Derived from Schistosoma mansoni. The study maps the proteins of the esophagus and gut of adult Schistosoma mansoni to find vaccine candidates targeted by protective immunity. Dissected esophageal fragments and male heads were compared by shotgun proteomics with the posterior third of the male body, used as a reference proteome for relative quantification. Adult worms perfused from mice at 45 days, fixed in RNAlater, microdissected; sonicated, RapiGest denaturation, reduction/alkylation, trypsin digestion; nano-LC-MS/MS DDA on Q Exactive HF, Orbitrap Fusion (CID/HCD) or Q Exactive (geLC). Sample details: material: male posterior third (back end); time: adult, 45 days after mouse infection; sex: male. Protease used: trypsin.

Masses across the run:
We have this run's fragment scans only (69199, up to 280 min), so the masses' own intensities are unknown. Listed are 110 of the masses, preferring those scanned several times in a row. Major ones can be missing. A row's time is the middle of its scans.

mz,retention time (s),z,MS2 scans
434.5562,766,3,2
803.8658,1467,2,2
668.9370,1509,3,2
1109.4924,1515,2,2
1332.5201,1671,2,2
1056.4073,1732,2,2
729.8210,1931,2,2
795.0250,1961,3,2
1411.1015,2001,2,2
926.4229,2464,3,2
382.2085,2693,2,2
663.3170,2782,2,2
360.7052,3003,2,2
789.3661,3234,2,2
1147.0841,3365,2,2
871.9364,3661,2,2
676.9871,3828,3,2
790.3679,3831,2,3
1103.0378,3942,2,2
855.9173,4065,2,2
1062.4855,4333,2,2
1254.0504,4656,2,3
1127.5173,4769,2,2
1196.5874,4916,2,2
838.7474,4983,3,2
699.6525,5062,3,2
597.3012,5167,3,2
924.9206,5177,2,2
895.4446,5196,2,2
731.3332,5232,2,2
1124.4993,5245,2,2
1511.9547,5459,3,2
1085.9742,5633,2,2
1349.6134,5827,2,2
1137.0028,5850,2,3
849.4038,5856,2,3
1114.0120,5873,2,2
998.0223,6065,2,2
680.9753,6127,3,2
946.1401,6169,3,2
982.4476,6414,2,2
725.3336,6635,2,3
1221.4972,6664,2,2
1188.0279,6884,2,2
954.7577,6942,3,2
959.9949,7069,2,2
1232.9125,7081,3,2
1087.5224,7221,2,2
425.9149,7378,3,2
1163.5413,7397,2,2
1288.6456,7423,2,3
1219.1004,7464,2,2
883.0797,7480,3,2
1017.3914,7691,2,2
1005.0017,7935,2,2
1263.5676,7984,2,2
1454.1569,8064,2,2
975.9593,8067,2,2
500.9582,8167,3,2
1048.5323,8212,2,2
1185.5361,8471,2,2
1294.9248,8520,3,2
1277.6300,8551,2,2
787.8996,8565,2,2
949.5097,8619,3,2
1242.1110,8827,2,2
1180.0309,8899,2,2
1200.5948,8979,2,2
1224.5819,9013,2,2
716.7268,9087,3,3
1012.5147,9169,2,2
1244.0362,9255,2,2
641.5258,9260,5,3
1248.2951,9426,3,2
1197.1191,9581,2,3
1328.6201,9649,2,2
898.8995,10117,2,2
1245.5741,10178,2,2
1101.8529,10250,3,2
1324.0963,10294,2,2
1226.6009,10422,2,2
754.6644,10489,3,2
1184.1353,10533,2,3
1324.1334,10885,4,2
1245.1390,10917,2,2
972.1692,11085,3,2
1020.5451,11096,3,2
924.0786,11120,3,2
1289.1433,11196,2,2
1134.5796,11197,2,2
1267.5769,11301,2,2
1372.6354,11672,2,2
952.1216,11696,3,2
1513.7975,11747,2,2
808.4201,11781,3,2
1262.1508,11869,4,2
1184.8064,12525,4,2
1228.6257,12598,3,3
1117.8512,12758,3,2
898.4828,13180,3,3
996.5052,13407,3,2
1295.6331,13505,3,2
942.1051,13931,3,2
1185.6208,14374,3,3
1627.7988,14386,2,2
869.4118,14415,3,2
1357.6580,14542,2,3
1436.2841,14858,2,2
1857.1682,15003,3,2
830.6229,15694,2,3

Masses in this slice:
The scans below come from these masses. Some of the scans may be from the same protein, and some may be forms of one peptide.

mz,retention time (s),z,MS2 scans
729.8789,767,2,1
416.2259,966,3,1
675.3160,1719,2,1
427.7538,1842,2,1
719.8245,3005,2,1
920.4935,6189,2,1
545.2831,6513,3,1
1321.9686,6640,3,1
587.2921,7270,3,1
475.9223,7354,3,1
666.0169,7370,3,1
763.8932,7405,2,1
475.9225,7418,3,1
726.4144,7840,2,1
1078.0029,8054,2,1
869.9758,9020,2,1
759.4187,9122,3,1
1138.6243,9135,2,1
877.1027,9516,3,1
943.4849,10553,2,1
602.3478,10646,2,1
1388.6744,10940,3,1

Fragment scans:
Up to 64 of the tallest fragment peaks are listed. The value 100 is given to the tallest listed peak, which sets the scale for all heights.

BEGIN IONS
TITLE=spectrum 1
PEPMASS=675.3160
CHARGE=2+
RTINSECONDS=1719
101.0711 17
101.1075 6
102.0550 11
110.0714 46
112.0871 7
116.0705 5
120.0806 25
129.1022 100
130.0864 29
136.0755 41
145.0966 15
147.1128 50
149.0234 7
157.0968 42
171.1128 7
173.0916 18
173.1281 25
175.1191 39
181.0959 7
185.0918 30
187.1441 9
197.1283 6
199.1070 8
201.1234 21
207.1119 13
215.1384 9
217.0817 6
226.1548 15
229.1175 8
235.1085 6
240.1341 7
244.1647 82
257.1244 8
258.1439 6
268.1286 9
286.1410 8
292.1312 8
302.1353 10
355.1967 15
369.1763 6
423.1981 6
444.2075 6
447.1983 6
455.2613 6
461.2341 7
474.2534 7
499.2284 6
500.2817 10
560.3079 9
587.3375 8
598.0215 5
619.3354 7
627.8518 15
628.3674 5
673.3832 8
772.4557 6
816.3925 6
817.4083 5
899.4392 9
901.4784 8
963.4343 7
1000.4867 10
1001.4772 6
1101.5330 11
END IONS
Plausible peptides:
1) SPTTM[+15.9949]NDLTEPK, probability 0.99
From: Glycine--tRNA ligase (A0A3Q0KEV1)
Peak annotations: immonium K 101.1075; immonium E 102.0550; y1-H2O 129.1022; y1-NH3 130.0864; y1 147.1128; a2 157.0968; b2 185.0918; y2-H2O 226.1548; y2 244.1647; a3 258.1439; b3-H2O 268.1286; b3 286.1410; y3-H2O 355.1967; b4-H2O 369.1763; int. NDLT 444.2075; y4 474.2534; y5 587.3375; y8-CH4SO 899.4392; y8 963.4343; y9-CH4SO 1000.4867; y10-CH4SO 1101.5330

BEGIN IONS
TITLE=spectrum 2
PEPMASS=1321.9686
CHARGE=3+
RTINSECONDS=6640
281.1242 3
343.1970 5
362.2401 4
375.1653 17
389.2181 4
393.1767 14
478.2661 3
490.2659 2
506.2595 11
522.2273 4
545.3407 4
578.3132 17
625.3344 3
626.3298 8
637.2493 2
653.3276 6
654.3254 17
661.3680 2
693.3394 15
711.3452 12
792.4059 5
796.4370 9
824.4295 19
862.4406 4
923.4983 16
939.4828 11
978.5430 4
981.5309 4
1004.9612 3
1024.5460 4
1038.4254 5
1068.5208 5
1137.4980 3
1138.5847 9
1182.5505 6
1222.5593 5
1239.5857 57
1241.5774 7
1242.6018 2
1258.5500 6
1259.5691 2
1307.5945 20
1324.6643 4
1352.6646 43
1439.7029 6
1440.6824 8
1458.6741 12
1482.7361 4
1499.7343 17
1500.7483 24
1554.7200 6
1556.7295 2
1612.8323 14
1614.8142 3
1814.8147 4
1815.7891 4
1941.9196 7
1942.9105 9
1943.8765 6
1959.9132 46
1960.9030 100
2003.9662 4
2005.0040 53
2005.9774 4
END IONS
Plausible peptides: none found

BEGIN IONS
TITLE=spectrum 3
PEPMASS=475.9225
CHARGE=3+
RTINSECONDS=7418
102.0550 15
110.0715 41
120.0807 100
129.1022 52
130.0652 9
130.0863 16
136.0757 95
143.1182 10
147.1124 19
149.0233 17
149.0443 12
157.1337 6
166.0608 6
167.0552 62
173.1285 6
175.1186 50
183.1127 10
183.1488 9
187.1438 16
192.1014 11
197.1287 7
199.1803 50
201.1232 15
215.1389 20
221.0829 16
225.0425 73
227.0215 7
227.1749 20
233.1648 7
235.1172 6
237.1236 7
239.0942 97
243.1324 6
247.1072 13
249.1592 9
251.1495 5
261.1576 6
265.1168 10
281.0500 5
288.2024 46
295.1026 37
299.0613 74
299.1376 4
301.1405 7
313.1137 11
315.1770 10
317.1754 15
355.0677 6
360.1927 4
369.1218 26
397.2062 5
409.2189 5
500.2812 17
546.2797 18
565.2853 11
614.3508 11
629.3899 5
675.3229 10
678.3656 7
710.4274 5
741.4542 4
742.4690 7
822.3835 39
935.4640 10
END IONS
Plausible peptides:
1) ILYTIFEHSFR, probability 0.99
From: Glycine--tRNA ligase (A0A3Q0KEV1)
Peak annotations: immonium E 102.0550; immonium H 110.0715; immonium F 120.0807; immonium Y 136.0757; y1 175.1186; a2 199.1803; b2 227.1749; y3 409.2189; y4 546.2797; y5 675.3229; y6 822.3835; y7 935.4640

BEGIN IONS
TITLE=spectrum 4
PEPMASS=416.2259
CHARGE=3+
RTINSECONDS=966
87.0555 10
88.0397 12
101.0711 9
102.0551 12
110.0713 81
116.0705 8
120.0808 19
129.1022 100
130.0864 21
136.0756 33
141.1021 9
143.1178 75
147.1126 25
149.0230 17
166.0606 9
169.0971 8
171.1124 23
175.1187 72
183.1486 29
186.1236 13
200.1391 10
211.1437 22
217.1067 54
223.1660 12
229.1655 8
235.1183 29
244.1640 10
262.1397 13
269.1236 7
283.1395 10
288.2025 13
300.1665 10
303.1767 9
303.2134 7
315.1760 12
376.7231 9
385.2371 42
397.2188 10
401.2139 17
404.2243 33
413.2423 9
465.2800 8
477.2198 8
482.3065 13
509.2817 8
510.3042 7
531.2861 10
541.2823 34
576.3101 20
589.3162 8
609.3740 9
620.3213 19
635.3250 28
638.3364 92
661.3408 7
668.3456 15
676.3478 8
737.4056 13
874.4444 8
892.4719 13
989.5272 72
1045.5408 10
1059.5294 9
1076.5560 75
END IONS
Plausible peptides:
1) GLSPTRPHPER, probability 0.99
From: non-specific serine/threonine protein kinase (A0A3G6V9T0)
Peak annotations: immonium E 102.0551; immonium H 110.0713; a2 143.1178; b2 171.1124; y1 175.1187; y3 401.2139; int. PTRPH 589.3162; y5 635.3250; y7 892.4719; y8 989.5272; y9-NH3 1059.5294; y9 1076.5560
Probable second peptide in the scan: KGNPIVPHTAGR, charge 3, m/z 416.24; its peaks: b2 186.1236; b3 300.1665; y3 303.1767; b4 397.2188; y4 404.2243; b5 510.3042; y5 541.2823; b6 609.3740; y6 638.3364; y7 737.4056

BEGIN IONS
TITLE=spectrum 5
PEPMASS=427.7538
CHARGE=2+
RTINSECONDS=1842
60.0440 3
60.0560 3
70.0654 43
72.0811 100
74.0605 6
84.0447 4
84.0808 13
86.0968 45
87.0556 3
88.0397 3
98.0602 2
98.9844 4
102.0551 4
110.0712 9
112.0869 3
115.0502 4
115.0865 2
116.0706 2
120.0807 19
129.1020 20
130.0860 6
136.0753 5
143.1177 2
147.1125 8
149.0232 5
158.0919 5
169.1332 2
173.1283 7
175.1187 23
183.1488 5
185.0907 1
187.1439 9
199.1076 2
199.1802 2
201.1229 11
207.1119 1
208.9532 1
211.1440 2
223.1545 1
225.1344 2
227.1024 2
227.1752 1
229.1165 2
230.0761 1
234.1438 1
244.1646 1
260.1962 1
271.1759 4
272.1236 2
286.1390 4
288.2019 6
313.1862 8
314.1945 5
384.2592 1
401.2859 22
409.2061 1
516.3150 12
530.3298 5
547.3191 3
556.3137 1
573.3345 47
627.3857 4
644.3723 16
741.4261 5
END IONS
Plausible peptides:
1) LPPSATLR, probability 0.90
From: Glycine--tRNA ligase (A0A3Q0KEV1)
Peak annotations: immonium S 60.0440; immonium P 70.0654; immonium T 74.0605; immonium L/I 86.0968; immonium R-NH3 112.0869; y1-NH3 158.0919; y1 175.1187; a2 183.1488; b2 211.1440; y2-NH3 271.1759; y2 288.2019; y5 547.3191; y6 644.3723; y7 741.4261

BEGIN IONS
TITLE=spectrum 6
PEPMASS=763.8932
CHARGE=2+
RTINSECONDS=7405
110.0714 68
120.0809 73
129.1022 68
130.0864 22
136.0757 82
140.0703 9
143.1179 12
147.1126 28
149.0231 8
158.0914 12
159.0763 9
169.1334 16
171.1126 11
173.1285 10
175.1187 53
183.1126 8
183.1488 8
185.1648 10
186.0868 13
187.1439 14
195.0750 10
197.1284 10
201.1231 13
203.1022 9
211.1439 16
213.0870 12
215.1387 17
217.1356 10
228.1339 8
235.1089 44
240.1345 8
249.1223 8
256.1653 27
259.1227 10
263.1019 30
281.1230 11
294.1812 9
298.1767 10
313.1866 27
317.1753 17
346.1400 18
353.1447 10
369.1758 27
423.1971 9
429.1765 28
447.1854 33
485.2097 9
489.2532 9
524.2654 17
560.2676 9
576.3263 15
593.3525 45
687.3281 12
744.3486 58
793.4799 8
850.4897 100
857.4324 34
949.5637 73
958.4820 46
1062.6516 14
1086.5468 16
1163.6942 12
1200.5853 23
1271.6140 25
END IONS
Plausible peptides:
1) GVVANQTLGYFMAR, probability 0.99
From: Glycine--tRNA ligase (A0A3Q0KEV1)
Peak annotations: immonium F 120.0809; a2 129.1022; immonium Y 136.0757; y1-NH3 158.0914; y1 175.1187; b3 256.1653; y4 524.2654; y5 687.3281; y6 744.3486; y7 857.4324; y8 958.4820; y9 1086.5468; y10 1200.5853; y11 1271.6140
Probable second peptide in the scan: DFTTLVGTVPHAIR, charge 2, m/z 763.92; its peaks: b2 263.1019; y5 593.3525; y8 850.4897; y9 949.5637; y11 1163.6942

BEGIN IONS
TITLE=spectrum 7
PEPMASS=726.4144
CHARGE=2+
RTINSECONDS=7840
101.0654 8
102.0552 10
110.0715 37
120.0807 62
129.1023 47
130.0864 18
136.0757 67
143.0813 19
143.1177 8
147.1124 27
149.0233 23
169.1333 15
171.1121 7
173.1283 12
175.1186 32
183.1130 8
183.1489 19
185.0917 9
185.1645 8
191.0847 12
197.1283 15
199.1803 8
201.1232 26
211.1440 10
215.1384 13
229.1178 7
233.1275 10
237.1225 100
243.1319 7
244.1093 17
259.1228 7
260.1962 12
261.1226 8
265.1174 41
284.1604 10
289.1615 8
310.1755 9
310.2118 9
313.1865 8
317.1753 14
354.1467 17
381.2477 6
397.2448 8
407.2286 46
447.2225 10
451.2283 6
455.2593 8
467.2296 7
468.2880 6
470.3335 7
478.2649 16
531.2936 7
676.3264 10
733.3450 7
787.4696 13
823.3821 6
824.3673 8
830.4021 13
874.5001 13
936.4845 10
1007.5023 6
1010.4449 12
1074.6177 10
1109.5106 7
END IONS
Plausible peptides:
1) TYLSISPVLAPYK, probability 0.90
From: Glycine--tRNA ligase (A0A3Q0KEV1)
Peak annotations: y1-H2O 129.1023; y1-NH3 130.0864; immonium Y 136.0757; y1 147.1124; a2 237.1225; b2 265.1174; int. SPV 284.1604; y2 310.1755; int. PVL 310.2118; int. PVLA 381.2477; int. ISPV 397.2448; y3 407.2286; b4-H2O 447.2225; y4 478.2649; y7 787.4696; y8 874.5001; y10 1074.6177

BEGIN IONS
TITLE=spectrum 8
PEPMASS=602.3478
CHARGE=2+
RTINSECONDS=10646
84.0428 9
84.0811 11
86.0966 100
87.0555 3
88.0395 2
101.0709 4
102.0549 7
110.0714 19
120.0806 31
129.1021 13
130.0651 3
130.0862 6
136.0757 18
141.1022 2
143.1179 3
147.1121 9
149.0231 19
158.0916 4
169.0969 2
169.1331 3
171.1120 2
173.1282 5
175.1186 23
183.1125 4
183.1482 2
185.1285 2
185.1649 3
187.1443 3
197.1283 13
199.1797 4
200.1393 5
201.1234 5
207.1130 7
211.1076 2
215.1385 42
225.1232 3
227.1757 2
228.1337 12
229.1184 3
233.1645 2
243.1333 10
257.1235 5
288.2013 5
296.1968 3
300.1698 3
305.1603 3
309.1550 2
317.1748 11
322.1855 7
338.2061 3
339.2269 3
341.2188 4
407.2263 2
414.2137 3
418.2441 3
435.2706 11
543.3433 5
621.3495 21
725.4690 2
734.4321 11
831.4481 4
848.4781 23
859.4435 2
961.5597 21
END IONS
Plausible peptides:
1) EILNLWLFR, probability 0.99
From: non-specific serine/threonine protein kinase (A0A3G6V9T0)
Peak annotations: immonium E-H2O 84.0428; immonium L/I 86.0966; immonium N 87.0555; a1 102.0549; immonium F 120.0806; y1-NH3 158.0916; y1 175.1186; int. IL-CO 199.1797; int. LN-CO 200.1393; a2 215.1385; b2-H2O 225.1232; int. IL 227.1757; int. LN 228.1337; b2 243.1333; int. LW 300.1698; y2-NH3 305.1603; y2 322.1855; b3-H2O 338.2061; int. ILN 341.2188; int. NLW 414.2137; y3-NH3 418.2441; y3 435.2706; y4 621.3495; y5 734.4321; y6-NH3 831.4481; y6 848.4781; y7 961.5597

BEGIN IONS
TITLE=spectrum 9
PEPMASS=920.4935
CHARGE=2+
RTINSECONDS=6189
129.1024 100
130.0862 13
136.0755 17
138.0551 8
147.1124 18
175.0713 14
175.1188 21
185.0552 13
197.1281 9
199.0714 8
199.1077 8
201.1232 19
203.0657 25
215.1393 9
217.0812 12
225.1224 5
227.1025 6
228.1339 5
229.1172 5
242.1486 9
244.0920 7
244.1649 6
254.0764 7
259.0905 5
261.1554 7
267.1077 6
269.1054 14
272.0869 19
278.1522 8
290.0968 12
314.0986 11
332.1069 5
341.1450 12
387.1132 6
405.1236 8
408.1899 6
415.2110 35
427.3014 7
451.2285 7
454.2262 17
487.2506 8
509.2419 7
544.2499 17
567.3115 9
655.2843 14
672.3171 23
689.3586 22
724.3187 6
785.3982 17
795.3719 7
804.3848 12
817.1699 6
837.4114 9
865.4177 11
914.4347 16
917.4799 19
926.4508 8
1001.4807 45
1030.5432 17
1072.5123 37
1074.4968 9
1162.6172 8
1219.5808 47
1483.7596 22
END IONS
Plausible peptides:
1) DLKPENLLLDSNQNVK, probability 0.90
From: non-specific serine/threonine protein kinase (A0A3G6V9T0)
Peak annotations: y1-H2O 129.1024; y1-NH3 130.0862; y1 147.1124; a2 201.1232; b2 229.1172; b10-H2O^2+ 567.3115; y6 689.3586; y7 804.3848; y8 917.4799; y9 1030.5432; y13 1483.7596
Probable second peptide in the scan: DSSDSEFASEIQEHMK, charge 2, m/z 920.39; its peaks: b2 203.0657; y2 278.1522; b3 290.0968; b4 405.1236; y3 415.2110; y4 544.2499; y6 785.3982; y7 914.4347; y9 1072.5123; y10 1219.5808

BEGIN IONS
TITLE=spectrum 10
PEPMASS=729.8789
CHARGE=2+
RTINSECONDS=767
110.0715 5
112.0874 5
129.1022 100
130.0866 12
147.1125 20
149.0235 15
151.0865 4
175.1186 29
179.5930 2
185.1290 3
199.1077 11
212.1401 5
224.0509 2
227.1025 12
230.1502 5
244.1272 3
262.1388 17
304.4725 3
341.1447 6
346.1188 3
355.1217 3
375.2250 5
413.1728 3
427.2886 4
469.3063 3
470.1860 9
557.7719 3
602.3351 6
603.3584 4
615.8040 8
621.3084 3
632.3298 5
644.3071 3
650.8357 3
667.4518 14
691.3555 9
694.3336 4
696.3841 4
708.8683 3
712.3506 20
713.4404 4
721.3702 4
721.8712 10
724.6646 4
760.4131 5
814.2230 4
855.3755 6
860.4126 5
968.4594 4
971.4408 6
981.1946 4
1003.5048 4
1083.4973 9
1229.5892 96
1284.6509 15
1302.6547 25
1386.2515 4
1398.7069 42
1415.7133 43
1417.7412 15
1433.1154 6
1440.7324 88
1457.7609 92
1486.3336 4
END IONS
Plausible peptides:
1) KTPENEKQEIDK, probability 0.99
From: Glycine--tRNA ligase (A0A3Q0KEV1)
Peak annotations: y1-H2O 129.1022; y1-NH3 130.0866; y1 147.1125; b2-H2O 212.1401; b2 230.1502; y2-H2O 244.1272; y2 262.1388; int. PEN 341.1447; y3 375.2250; int. PENE 470.1860; y9-H2O^2+ 557.7719; y5 632.3298; precursor-NH3^2+ 721.3702; y6 760.4131; y8 1003.5048; y10 1229.5892

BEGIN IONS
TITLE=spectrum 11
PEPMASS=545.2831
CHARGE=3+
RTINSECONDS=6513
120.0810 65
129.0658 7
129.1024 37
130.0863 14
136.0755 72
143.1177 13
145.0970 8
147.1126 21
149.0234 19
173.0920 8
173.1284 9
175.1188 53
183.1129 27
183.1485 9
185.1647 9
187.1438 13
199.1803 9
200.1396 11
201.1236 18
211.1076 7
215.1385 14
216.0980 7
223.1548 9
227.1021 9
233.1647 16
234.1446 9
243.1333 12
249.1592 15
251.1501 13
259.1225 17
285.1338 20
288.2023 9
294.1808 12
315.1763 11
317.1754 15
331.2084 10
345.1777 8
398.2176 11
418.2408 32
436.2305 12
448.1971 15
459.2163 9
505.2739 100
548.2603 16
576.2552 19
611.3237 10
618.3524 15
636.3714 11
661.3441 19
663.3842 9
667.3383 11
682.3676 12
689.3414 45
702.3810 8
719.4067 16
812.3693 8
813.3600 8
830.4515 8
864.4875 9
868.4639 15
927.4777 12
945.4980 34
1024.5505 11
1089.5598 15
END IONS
Plausible peptides:
1) AGYFHLPETLSSGVR, probability 0.99
From: non-specific serine/threonine protein kinase (A0A3G6V9T0)
Peak annotations: immonium F 120.0810; b2 129.0658; immonium Y 136.0755; int. LS-CO 173.1284; y1 175.1188; int. LS-H2O 183.1129; int. TL-CO 187.1438; int. LS 201.1236; int. TL 215.1385; int. HL-CO 223.1548; int. PE 227.1021; int. HL 251.1501; int. FH 285.1338; y3 331.2084; b6^2+ 345.1777; int. FHL 398.2176; y4 418.2408; int. YFH 448.1971; y5 505.2739; a5 548.2603; b5 576.2552; y6 618.3524; a6 661.3441; b6 689.3414; y7-NH3 702.3810; y7 719.4067; y9 945.4980

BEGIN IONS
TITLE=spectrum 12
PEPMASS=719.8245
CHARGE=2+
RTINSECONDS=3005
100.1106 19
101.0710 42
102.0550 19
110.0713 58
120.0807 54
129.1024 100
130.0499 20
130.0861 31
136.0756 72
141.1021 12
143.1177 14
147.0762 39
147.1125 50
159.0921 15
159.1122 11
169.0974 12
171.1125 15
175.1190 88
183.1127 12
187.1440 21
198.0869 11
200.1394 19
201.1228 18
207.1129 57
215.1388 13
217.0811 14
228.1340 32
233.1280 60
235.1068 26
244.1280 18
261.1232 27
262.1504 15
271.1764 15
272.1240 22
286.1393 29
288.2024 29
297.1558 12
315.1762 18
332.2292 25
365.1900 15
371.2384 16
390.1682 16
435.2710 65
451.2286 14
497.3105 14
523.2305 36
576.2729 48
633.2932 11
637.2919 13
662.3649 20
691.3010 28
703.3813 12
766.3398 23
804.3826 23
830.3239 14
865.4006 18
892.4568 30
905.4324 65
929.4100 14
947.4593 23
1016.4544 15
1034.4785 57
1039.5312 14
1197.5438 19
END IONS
Plausible peptides:
1) GSPYETLDQGESR, probability 0.99
From: ORM1-like protein 2 (A0A5K4FFK7)
Peak annotations: immonium Q 101.0710; immonium E 102.0550; immonium Y 136.0756; y1 175.1190; y2 262.1504; int. PYE 390.1682; y5 576.2729; y6 691.3010; y7 804.3826; y8 905.4324; y9-H2O 1016.4544; y9 1034.4785; y10 1197.5438

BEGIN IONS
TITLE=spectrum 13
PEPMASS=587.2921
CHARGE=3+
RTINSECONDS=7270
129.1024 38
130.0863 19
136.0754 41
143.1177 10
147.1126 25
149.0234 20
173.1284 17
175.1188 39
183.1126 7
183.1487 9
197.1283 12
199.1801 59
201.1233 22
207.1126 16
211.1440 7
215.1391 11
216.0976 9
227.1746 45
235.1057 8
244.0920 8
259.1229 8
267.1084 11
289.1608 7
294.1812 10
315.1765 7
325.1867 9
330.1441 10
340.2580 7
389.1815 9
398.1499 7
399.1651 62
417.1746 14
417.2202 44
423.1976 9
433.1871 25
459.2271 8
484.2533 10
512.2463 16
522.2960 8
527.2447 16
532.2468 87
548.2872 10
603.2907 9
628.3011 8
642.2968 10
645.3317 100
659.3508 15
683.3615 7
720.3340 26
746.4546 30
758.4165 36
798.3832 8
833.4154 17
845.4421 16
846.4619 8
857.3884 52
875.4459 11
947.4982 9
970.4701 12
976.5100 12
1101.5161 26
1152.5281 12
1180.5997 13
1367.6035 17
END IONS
Plausible peptides:
1) SQSRPWDIMHEVFK, probability 0.99
From: non-specific serine/threonine protein kinase (A0A3G6V9T0)
Peak annotations: y1-H2O 129.1024; y1-NH3 130.0863; y1 147.1126; y3^2+ 197.1283; b2 216.0976; y2 294.1812; b4 459.2271; y4 522.2960; y5 659.3508; b7 857.3884; b8 970.4701; b9 1101.5161; b11 1367.6035

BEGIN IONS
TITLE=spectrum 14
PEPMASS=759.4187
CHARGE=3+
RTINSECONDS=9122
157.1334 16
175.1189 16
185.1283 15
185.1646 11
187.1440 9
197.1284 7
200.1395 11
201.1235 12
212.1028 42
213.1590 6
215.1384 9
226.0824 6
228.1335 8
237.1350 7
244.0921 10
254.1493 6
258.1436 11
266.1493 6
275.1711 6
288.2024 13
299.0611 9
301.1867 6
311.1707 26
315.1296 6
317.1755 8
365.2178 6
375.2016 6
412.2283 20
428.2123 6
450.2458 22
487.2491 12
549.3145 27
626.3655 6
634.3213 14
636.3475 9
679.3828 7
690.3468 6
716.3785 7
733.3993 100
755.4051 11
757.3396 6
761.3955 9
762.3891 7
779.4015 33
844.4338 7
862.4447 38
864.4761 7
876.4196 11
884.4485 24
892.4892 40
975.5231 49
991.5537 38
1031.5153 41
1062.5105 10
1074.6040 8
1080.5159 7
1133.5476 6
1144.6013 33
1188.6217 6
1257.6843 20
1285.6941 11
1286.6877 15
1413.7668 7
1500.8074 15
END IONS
Plausible peptides:
1) NVVHVTEIVPNVIEPSFGIGR, probability 0.99
From: Glycine--tRNA ligase (A0A3Q0KEV1)
Peak annotations: y1 175.1189; int. IV-CO 185.1646; int. VP 197.1284; int. VT 201.1235; int. PN 212.1028; int. IV 213.1590; int. GIG 228.1335; int. VH 237.1350; int. VPN 311.1707; b6-NH3^2+ 317.1755; int. FGIG 375.2016; b4 450.2458; b5 549.3145; y6 636.3475; y7-NH3 716.3785; y7 733.3993; b7-H2O 761.3955; b7-NH3 762.3891; b7 779.4015; y8-H2O 844.4338; y8 862.4447; b16^2+ 864.4761; b8 892.4892; y9 975.5231; b9 991.5537; y10 1074.6040; y11 1188.6217; y12 1285.6941; y12 iso1 1286.6877

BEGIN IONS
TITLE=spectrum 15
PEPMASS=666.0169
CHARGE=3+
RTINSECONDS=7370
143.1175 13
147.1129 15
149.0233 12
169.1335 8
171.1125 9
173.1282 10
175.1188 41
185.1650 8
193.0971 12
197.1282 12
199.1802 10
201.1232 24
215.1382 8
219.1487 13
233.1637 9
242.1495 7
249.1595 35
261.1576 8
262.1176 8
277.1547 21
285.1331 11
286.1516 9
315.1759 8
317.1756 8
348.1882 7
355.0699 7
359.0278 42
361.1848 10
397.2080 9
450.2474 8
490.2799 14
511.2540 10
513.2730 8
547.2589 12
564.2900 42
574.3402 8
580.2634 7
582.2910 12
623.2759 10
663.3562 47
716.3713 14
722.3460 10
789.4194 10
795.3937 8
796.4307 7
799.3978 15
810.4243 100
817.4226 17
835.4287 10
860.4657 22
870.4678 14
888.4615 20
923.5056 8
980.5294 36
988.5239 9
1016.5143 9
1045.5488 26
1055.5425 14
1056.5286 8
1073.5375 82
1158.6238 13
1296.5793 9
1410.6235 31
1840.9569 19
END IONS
Plausible peptides:
1) GYLRPETAQGIFVNFQR, probability 0.99
From: Glycine--tRNA ligase (A0A3Q0KEV1)
Peak annotations: int. GI-CO 143.1175; int. GI 171.1125; y1 175.1188; a2 193.0971; int. IF-CO 233.1637; int. YL-CO 249.1595; int. IF 261.1576; int. NF 262.1176; int. YL 277.1547; y2-NH3 286.1516; int. FVN 361.1848; y3 450.2474; b4 490.2799; y4-NH3 547.2589; y4 564.2900; y5 663.3562; b6 716.3713; a7 789.4194; y6 810.4243; b7 817.4226; a8 860.4657; b8 888.4615; y7 923.5056; y8 980.5294; a9 988.5239; b9 1016.5143; b10 1073.5375

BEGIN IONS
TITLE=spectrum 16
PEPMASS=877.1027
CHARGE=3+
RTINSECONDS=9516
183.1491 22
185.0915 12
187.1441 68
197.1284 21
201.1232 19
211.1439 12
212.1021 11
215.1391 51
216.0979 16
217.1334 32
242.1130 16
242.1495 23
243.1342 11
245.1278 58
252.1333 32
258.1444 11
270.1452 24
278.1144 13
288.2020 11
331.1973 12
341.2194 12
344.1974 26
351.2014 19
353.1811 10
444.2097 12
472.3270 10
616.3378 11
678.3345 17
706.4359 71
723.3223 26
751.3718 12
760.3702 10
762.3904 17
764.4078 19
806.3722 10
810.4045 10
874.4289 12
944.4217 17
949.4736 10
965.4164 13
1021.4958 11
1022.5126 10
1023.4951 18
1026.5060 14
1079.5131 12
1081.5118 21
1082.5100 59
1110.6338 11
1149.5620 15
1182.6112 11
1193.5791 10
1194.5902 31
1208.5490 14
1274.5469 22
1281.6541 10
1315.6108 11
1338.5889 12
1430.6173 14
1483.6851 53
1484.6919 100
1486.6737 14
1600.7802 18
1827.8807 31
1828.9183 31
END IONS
Plausible peptides:
1) TIIQ[+0.9840]QLSSLTLDEC[+57.0215]HC[+57.0215]LNNQLK, probability 0.15
2) TIIQQ[+0.9840]LSSLTLDEC[+57.0215]HC[+57.0215]LNNQLK, probability 0.15
3) TIIQQLSSLTLDEC[+57.0215]HC[+57.0215]LNNQLK isolated at M+1, probability 0.15
From: Glycine--tRNA ligase (A0A3Q0KEV1), if the peptide is right
Peak annotations, taking the likeliest candidate: a2 187.1441; b2-H2O 197.1284; b2 215.1391; y5 616.3378; y8 1026.5060; y10 1315.6108; y11 1430.6173

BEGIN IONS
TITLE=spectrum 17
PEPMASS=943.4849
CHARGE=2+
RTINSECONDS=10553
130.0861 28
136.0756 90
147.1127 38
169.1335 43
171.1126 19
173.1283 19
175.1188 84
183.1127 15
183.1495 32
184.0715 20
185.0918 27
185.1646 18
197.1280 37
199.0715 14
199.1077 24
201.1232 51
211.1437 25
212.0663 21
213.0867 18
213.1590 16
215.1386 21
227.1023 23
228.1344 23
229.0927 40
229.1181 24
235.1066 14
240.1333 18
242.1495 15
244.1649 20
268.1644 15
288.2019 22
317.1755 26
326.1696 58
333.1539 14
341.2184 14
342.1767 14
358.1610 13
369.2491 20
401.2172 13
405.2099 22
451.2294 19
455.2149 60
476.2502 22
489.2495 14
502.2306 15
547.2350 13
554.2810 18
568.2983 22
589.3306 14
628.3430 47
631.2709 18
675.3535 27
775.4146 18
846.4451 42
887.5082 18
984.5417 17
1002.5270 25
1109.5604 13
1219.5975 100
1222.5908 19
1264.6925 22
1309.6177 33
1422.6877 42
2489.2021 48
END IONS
Plausible peptides:
1) VPLDELPSLMSDIASGNK, probability 0.90
From: Glycine--tRNA ligase (A0A3Q0KEV1)
Peak annotations: y1-NH3 130.0861; y1 147.1127; a2 169.1335; b2 197.1280; y4 405.2099; y5 476.2502; b5 554.2810; y6 589.3306; y12 1219.5975

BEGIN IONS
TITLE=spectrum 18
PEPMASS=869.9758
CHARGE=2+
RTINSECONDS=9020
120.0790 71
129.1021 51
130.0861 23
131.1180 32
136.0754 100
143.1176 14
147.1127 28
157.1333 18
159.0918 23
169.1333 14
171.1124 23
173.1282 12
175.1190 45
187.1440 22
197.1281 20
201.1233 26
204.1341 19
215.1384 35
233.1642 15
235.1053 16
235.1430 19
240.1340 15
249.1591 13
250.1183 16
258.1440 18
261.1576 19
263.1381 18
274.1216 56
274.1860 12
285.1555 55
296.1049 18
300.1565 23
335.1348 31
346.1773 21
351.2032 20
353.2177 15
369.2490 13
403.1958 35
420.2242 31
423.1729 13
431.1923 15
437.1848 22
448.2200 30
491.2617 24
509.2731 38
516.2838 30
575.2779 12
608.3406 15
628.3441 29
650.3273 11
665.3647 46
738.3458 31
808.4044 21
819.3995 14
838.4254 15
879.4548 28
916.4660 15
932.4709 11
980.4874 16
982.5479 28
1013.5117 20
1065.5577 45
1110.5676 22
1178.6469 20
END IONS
Plausible peptides:
1) IGNYIIGETLGVGTFGK, probability 0.99
From: non-specific serine/threonine protein kinase (A0A3G6V9T0)
Peak annotations: immonium F 120.0790; y1-H2O 129.1021; y1-NH3 130.0861; immonium Y 136.0754; a2 143.1176; y1 147.1127; b2 171.1124; y2 204.1341; int. VGT-H2O 240.1340; int. VGT 258.1440; b3 285.1555; int. IGE 300.1565; int. GNY 335.1348; y3 351.2032; a4 420.2242; b4-NH3 431.1923; b4 448.2200; y5-H2O 491.2617; y5 509.2731; y6 608.3406; y7 665.3647; y11 1065.5577; y12 1178.6469

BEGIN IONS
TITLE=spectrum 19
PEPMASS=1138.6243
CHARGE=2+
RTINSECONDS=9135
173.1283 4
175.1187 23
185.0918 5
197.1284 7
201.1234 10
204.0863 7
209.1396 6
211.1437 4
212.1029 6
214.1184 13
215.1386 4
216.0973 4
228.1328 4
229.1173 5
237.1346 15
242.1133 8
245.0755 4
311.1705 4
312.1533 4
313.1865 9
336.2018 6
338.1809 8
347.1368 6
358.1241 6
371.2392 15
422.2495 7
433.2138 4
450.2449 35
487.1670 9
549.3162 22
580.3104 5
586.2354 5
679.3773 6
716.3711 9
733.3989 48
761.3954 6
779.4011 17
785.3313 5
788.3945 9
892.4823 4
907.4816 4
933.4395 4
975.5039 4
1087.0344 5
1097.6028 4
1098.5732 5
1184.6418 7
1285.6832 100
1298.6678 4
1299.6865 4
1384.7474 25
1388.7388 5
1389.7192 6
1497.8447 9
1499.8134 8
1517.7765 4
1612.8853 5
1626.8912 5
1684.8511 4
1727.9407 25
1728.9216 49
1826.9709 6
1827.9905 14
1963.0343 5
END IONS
Same neutral mass as scan 14, in a different charge state and at about the same time. Recurring here: that scan's b4, b5, b7, b8, y1, y7 and y12.
Plausible peptides:
1) NVVHVTEIVPNVIEPSFGIGR, probability 0.99
From: Glycine--tRNA ligase (A0A3Q0KEV1)
Peak annotations: int. VT-CO 173.1283; y1 175.1187; int. PS 185.0918; int. VP 197.1284; int. VT 201.1234; int. VH-CO 209.1396; int. PN 212.1029; b2 214.1184; int. GIG 228.1328; int. VH 237.1346; int. VPN 311.1705; b3 313.1865; int. VVH 336.2018; int. HVT 338.1809; a4 422.2495; b4-NH3 433.2138; b4 450.2449; b5 549.3162; y7-NH3 716.3711; y7 733.3989; b7-H2O 761.3954; b7 779.4011; b8 892.4823; b11-H2O 1184.6418; y12 1285.6832; y13 1384.7474; y14 1497.8447; y15 1626.8912; b16 1727.9407; y17 1826.9709

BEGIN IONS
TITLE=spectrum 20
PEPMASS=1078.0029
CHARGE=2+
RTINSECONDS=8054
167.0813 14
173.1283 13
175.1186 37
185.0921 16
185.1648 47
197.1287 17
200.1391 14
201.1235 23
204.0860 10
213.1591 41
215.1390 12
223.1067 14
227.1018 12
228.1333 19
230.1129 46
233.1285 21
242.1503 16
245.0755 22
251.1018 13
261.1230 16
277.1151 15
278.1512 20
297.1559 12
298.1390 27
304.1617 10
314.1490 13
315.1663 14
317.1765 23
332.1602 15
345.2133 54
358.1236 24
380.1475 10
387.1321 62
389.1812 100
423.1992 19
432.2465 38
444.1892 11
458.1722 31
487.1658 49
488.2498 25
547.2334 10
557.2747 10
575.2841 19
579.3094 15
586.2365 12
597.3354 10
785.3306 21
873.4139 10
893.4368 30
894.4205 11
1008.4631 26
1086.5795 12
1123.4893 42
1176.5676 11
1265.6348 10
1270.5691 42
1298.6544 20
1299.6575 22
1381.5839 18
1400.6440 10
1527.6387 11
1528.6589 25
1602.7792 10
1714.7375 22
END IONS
Plausible peptides:
1) VLTQWEQFDDGEQFSPTK, probability 0.99
From: ORM1-like protein 2 (A0A5K4FFK7)
Peak annotations: a2 185.1648; b2 213.1591; int. FSP-H2O 314.1490; int. FSP 332.1602; y3 345.2133; y4 432.2465; int. QWE 444.1892; y5 579.3094; y8 893.4368; y9 1008.4631; y10 1123.4893; y11 1270.5691; y12-NH3 1381.5839; y13 1527.6387

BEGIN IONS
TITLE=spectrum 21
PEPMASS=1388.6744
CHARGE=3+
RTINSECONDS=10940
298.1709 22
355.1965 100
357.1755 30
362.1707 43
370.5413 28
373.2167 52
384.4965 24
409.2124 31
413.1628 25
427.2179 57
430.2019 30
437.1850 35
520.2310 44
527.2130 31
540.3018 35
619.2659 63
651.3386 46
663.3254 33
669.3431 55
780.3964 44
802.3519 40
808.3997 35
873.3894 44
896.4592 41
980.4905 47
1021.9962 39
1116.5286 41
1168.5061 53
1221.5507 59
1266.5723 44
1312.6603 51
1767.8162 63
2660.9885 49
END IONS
Plausible peptides: no peptide assigned

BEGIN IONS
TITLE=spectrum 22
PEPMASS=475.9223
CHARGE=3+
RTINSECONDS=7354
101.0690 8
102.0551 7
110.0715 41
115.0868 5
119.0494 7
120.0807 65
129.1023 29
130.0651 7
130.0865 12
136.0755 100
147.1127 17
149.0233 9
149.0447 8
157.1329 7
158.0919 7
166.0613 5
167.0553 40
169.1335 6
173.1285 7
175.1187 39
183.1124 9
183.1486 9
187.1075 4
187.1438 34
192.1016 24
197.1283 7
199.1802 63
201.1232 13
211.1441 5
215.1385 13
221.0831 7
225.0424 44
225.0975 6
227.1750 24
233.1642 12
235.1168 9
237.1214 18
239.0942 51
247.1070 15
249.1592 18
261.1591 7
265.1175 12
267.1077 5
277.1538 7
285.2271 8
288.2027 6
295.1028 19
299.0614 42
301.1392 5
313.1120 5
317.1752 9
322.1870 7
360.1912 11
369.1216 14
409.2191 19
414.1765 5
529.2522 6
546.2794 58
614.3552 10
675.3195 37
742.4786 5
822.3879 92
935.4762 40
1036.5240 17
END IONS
Same precursor as scan 3. Recurring here: that scan's b2, y1, y3, y4, y5, y6 and y7.
Plausible peptides:
1) ILYTIFEHSFR, probability 0.99
From: Glycine--tRNA ligase (A0A3Q0KEV1)
Peak annotations: immonium E 102.0551; immonium H 110.0715; immonium F 120.0807; immonium Y 136.0755; y1-NH3 158.0919; y1 175.1187; int. TI-CO 187.1438; int. TI-H2O 197.1283; a2 199.1802; int. TI 215.1385; int. HS 225.0975; b2 227.1750; int. IF-CO 233.1642; int. YT-CO 237.1214; int. YT-H2O 247.1070; int. LY-CO 249.1592; int. IF 261.1591; int. YT 265.1175; int. EH 267.1077; int. LY 277.1538; y2 322.1870; y3 409.2191; int. FEH 414.1765; y4-NH3 529.2522; y4 546.2794; y5 675.3195; y6 822.3879; y7 935.4762; y8 1036.5240

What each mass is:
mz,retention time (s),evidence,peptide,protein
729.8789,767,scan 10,KTPENEKQEIDK,Glycine--tRNA ligase (A0A3Q0KEV1)
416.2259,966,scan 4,GLSPTRPHPER,non-specific serine/threonine protein kinase (A0A3G6V9T0)
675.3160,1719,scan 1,SPTTM[+15.9949]NDLTEPK,Glycine--tRNA ligase (A0A3Q0KEV1)
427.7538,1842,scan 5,LPPSATLR,Glycine--tRNA ligase (A0A3Q0KEV1)
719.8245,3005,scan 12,GSPYETLDQGESR,ORM1-like protein 2 (A0A5K4FFK7)
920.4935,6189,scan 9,DLKPENLLLDSNQNVK,non-specific serine/threonine protein kinase (A0A3G6V9T0)
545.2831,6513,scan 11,AGYFHLPETLSSGVR,non-specific serine/threonine protein kinase (A0A3G6V9T0)
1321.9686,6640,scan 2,unknown,-
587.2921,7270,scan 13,SQSRPWDIMHEVFK,non-specific serine/threonine protein kinase (A0A3G6V9T0)
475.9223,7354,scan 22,ILYTIFEHSFR,Glycine--tRNA ligase (A0A3Q0KEV1)
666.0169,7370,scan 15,GYLRPETAQGIFVNFQR,Glycine--tRNA ligase (A0A3Q0KEV1)
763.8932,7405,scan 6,GVVANQTLGYFMAR,Glycine--tRNA ligase (A0A3Q0KEV1)
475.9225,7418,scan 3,ILYTIFEHSFR,Glycine--tRNA ligase (A0A3Q0KEV1)
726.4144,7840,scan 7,TYLSISPVLAPYK,Glycine--tRNA ligase (A0A3Q0KEV1)
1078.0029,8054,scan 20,VLTQWEQFDDGEQFSPTK,ORM1-like protein 2 (A0A5K4FFK7)
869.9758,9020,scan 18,IGNYIIGETLGVGTFGK,non-specific serine/threonine protein kinase (A0A3G6V9T0)
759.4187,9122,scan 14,NVVHVTEIVPNVIEPSFGIGR,Glycine--tRNA ligase (A0A3Q0KEV1)
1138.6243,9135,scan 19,NVVHVTEIVPNVIEPSFGIGR,Glycine--tRNA ligase (A0A3Q0KEV1)
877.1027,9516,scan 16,TIIQ[+0.9840]QLSSLTLDEC[+57.0215]HC[+57.0215]LNNQLK (only a guess),"Glycine--tRNA ligase (A0A3Q0KEV1), if the peptide is right"
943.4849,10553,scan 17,VPLDELPSLMSDIASGNK,Glycine--tRNA ligase (A0A3Q0KEV1)
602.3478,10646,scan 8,EILNLWLFR,non-specific serine/threonine protein kinase (A0A3G6V9T0)
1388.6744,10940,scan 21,unknown,-

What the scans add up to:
- Scans 1, 3, 5, 6, 7, 10, 14, 15, 17, 19 and 22: 9 peptides of Glycine--tRNA ligase (A0A3Q0KEV1). These scans cover residues 173-184, 208-219, 237-253, 342-355, 506-537, 546-558, 623-630 and 640-657 of its 1278 residues. Scan 16 may belong here too.
- Scans 4, 8, 9, 11, 13 and 18: 6 peptides of non-specific serine/threonine protein kinase (A0A3G6V9T0). These scans cover residues 17-33, 68-76, 143-158, 232-246, 410-420 and 483-496 of its 651 residues.
- Scans 12 and 20: 2 peptides of ORM1-like protein 2 (A0A5K4FFK7). These scans cover residues 69-99 of its 154 residues.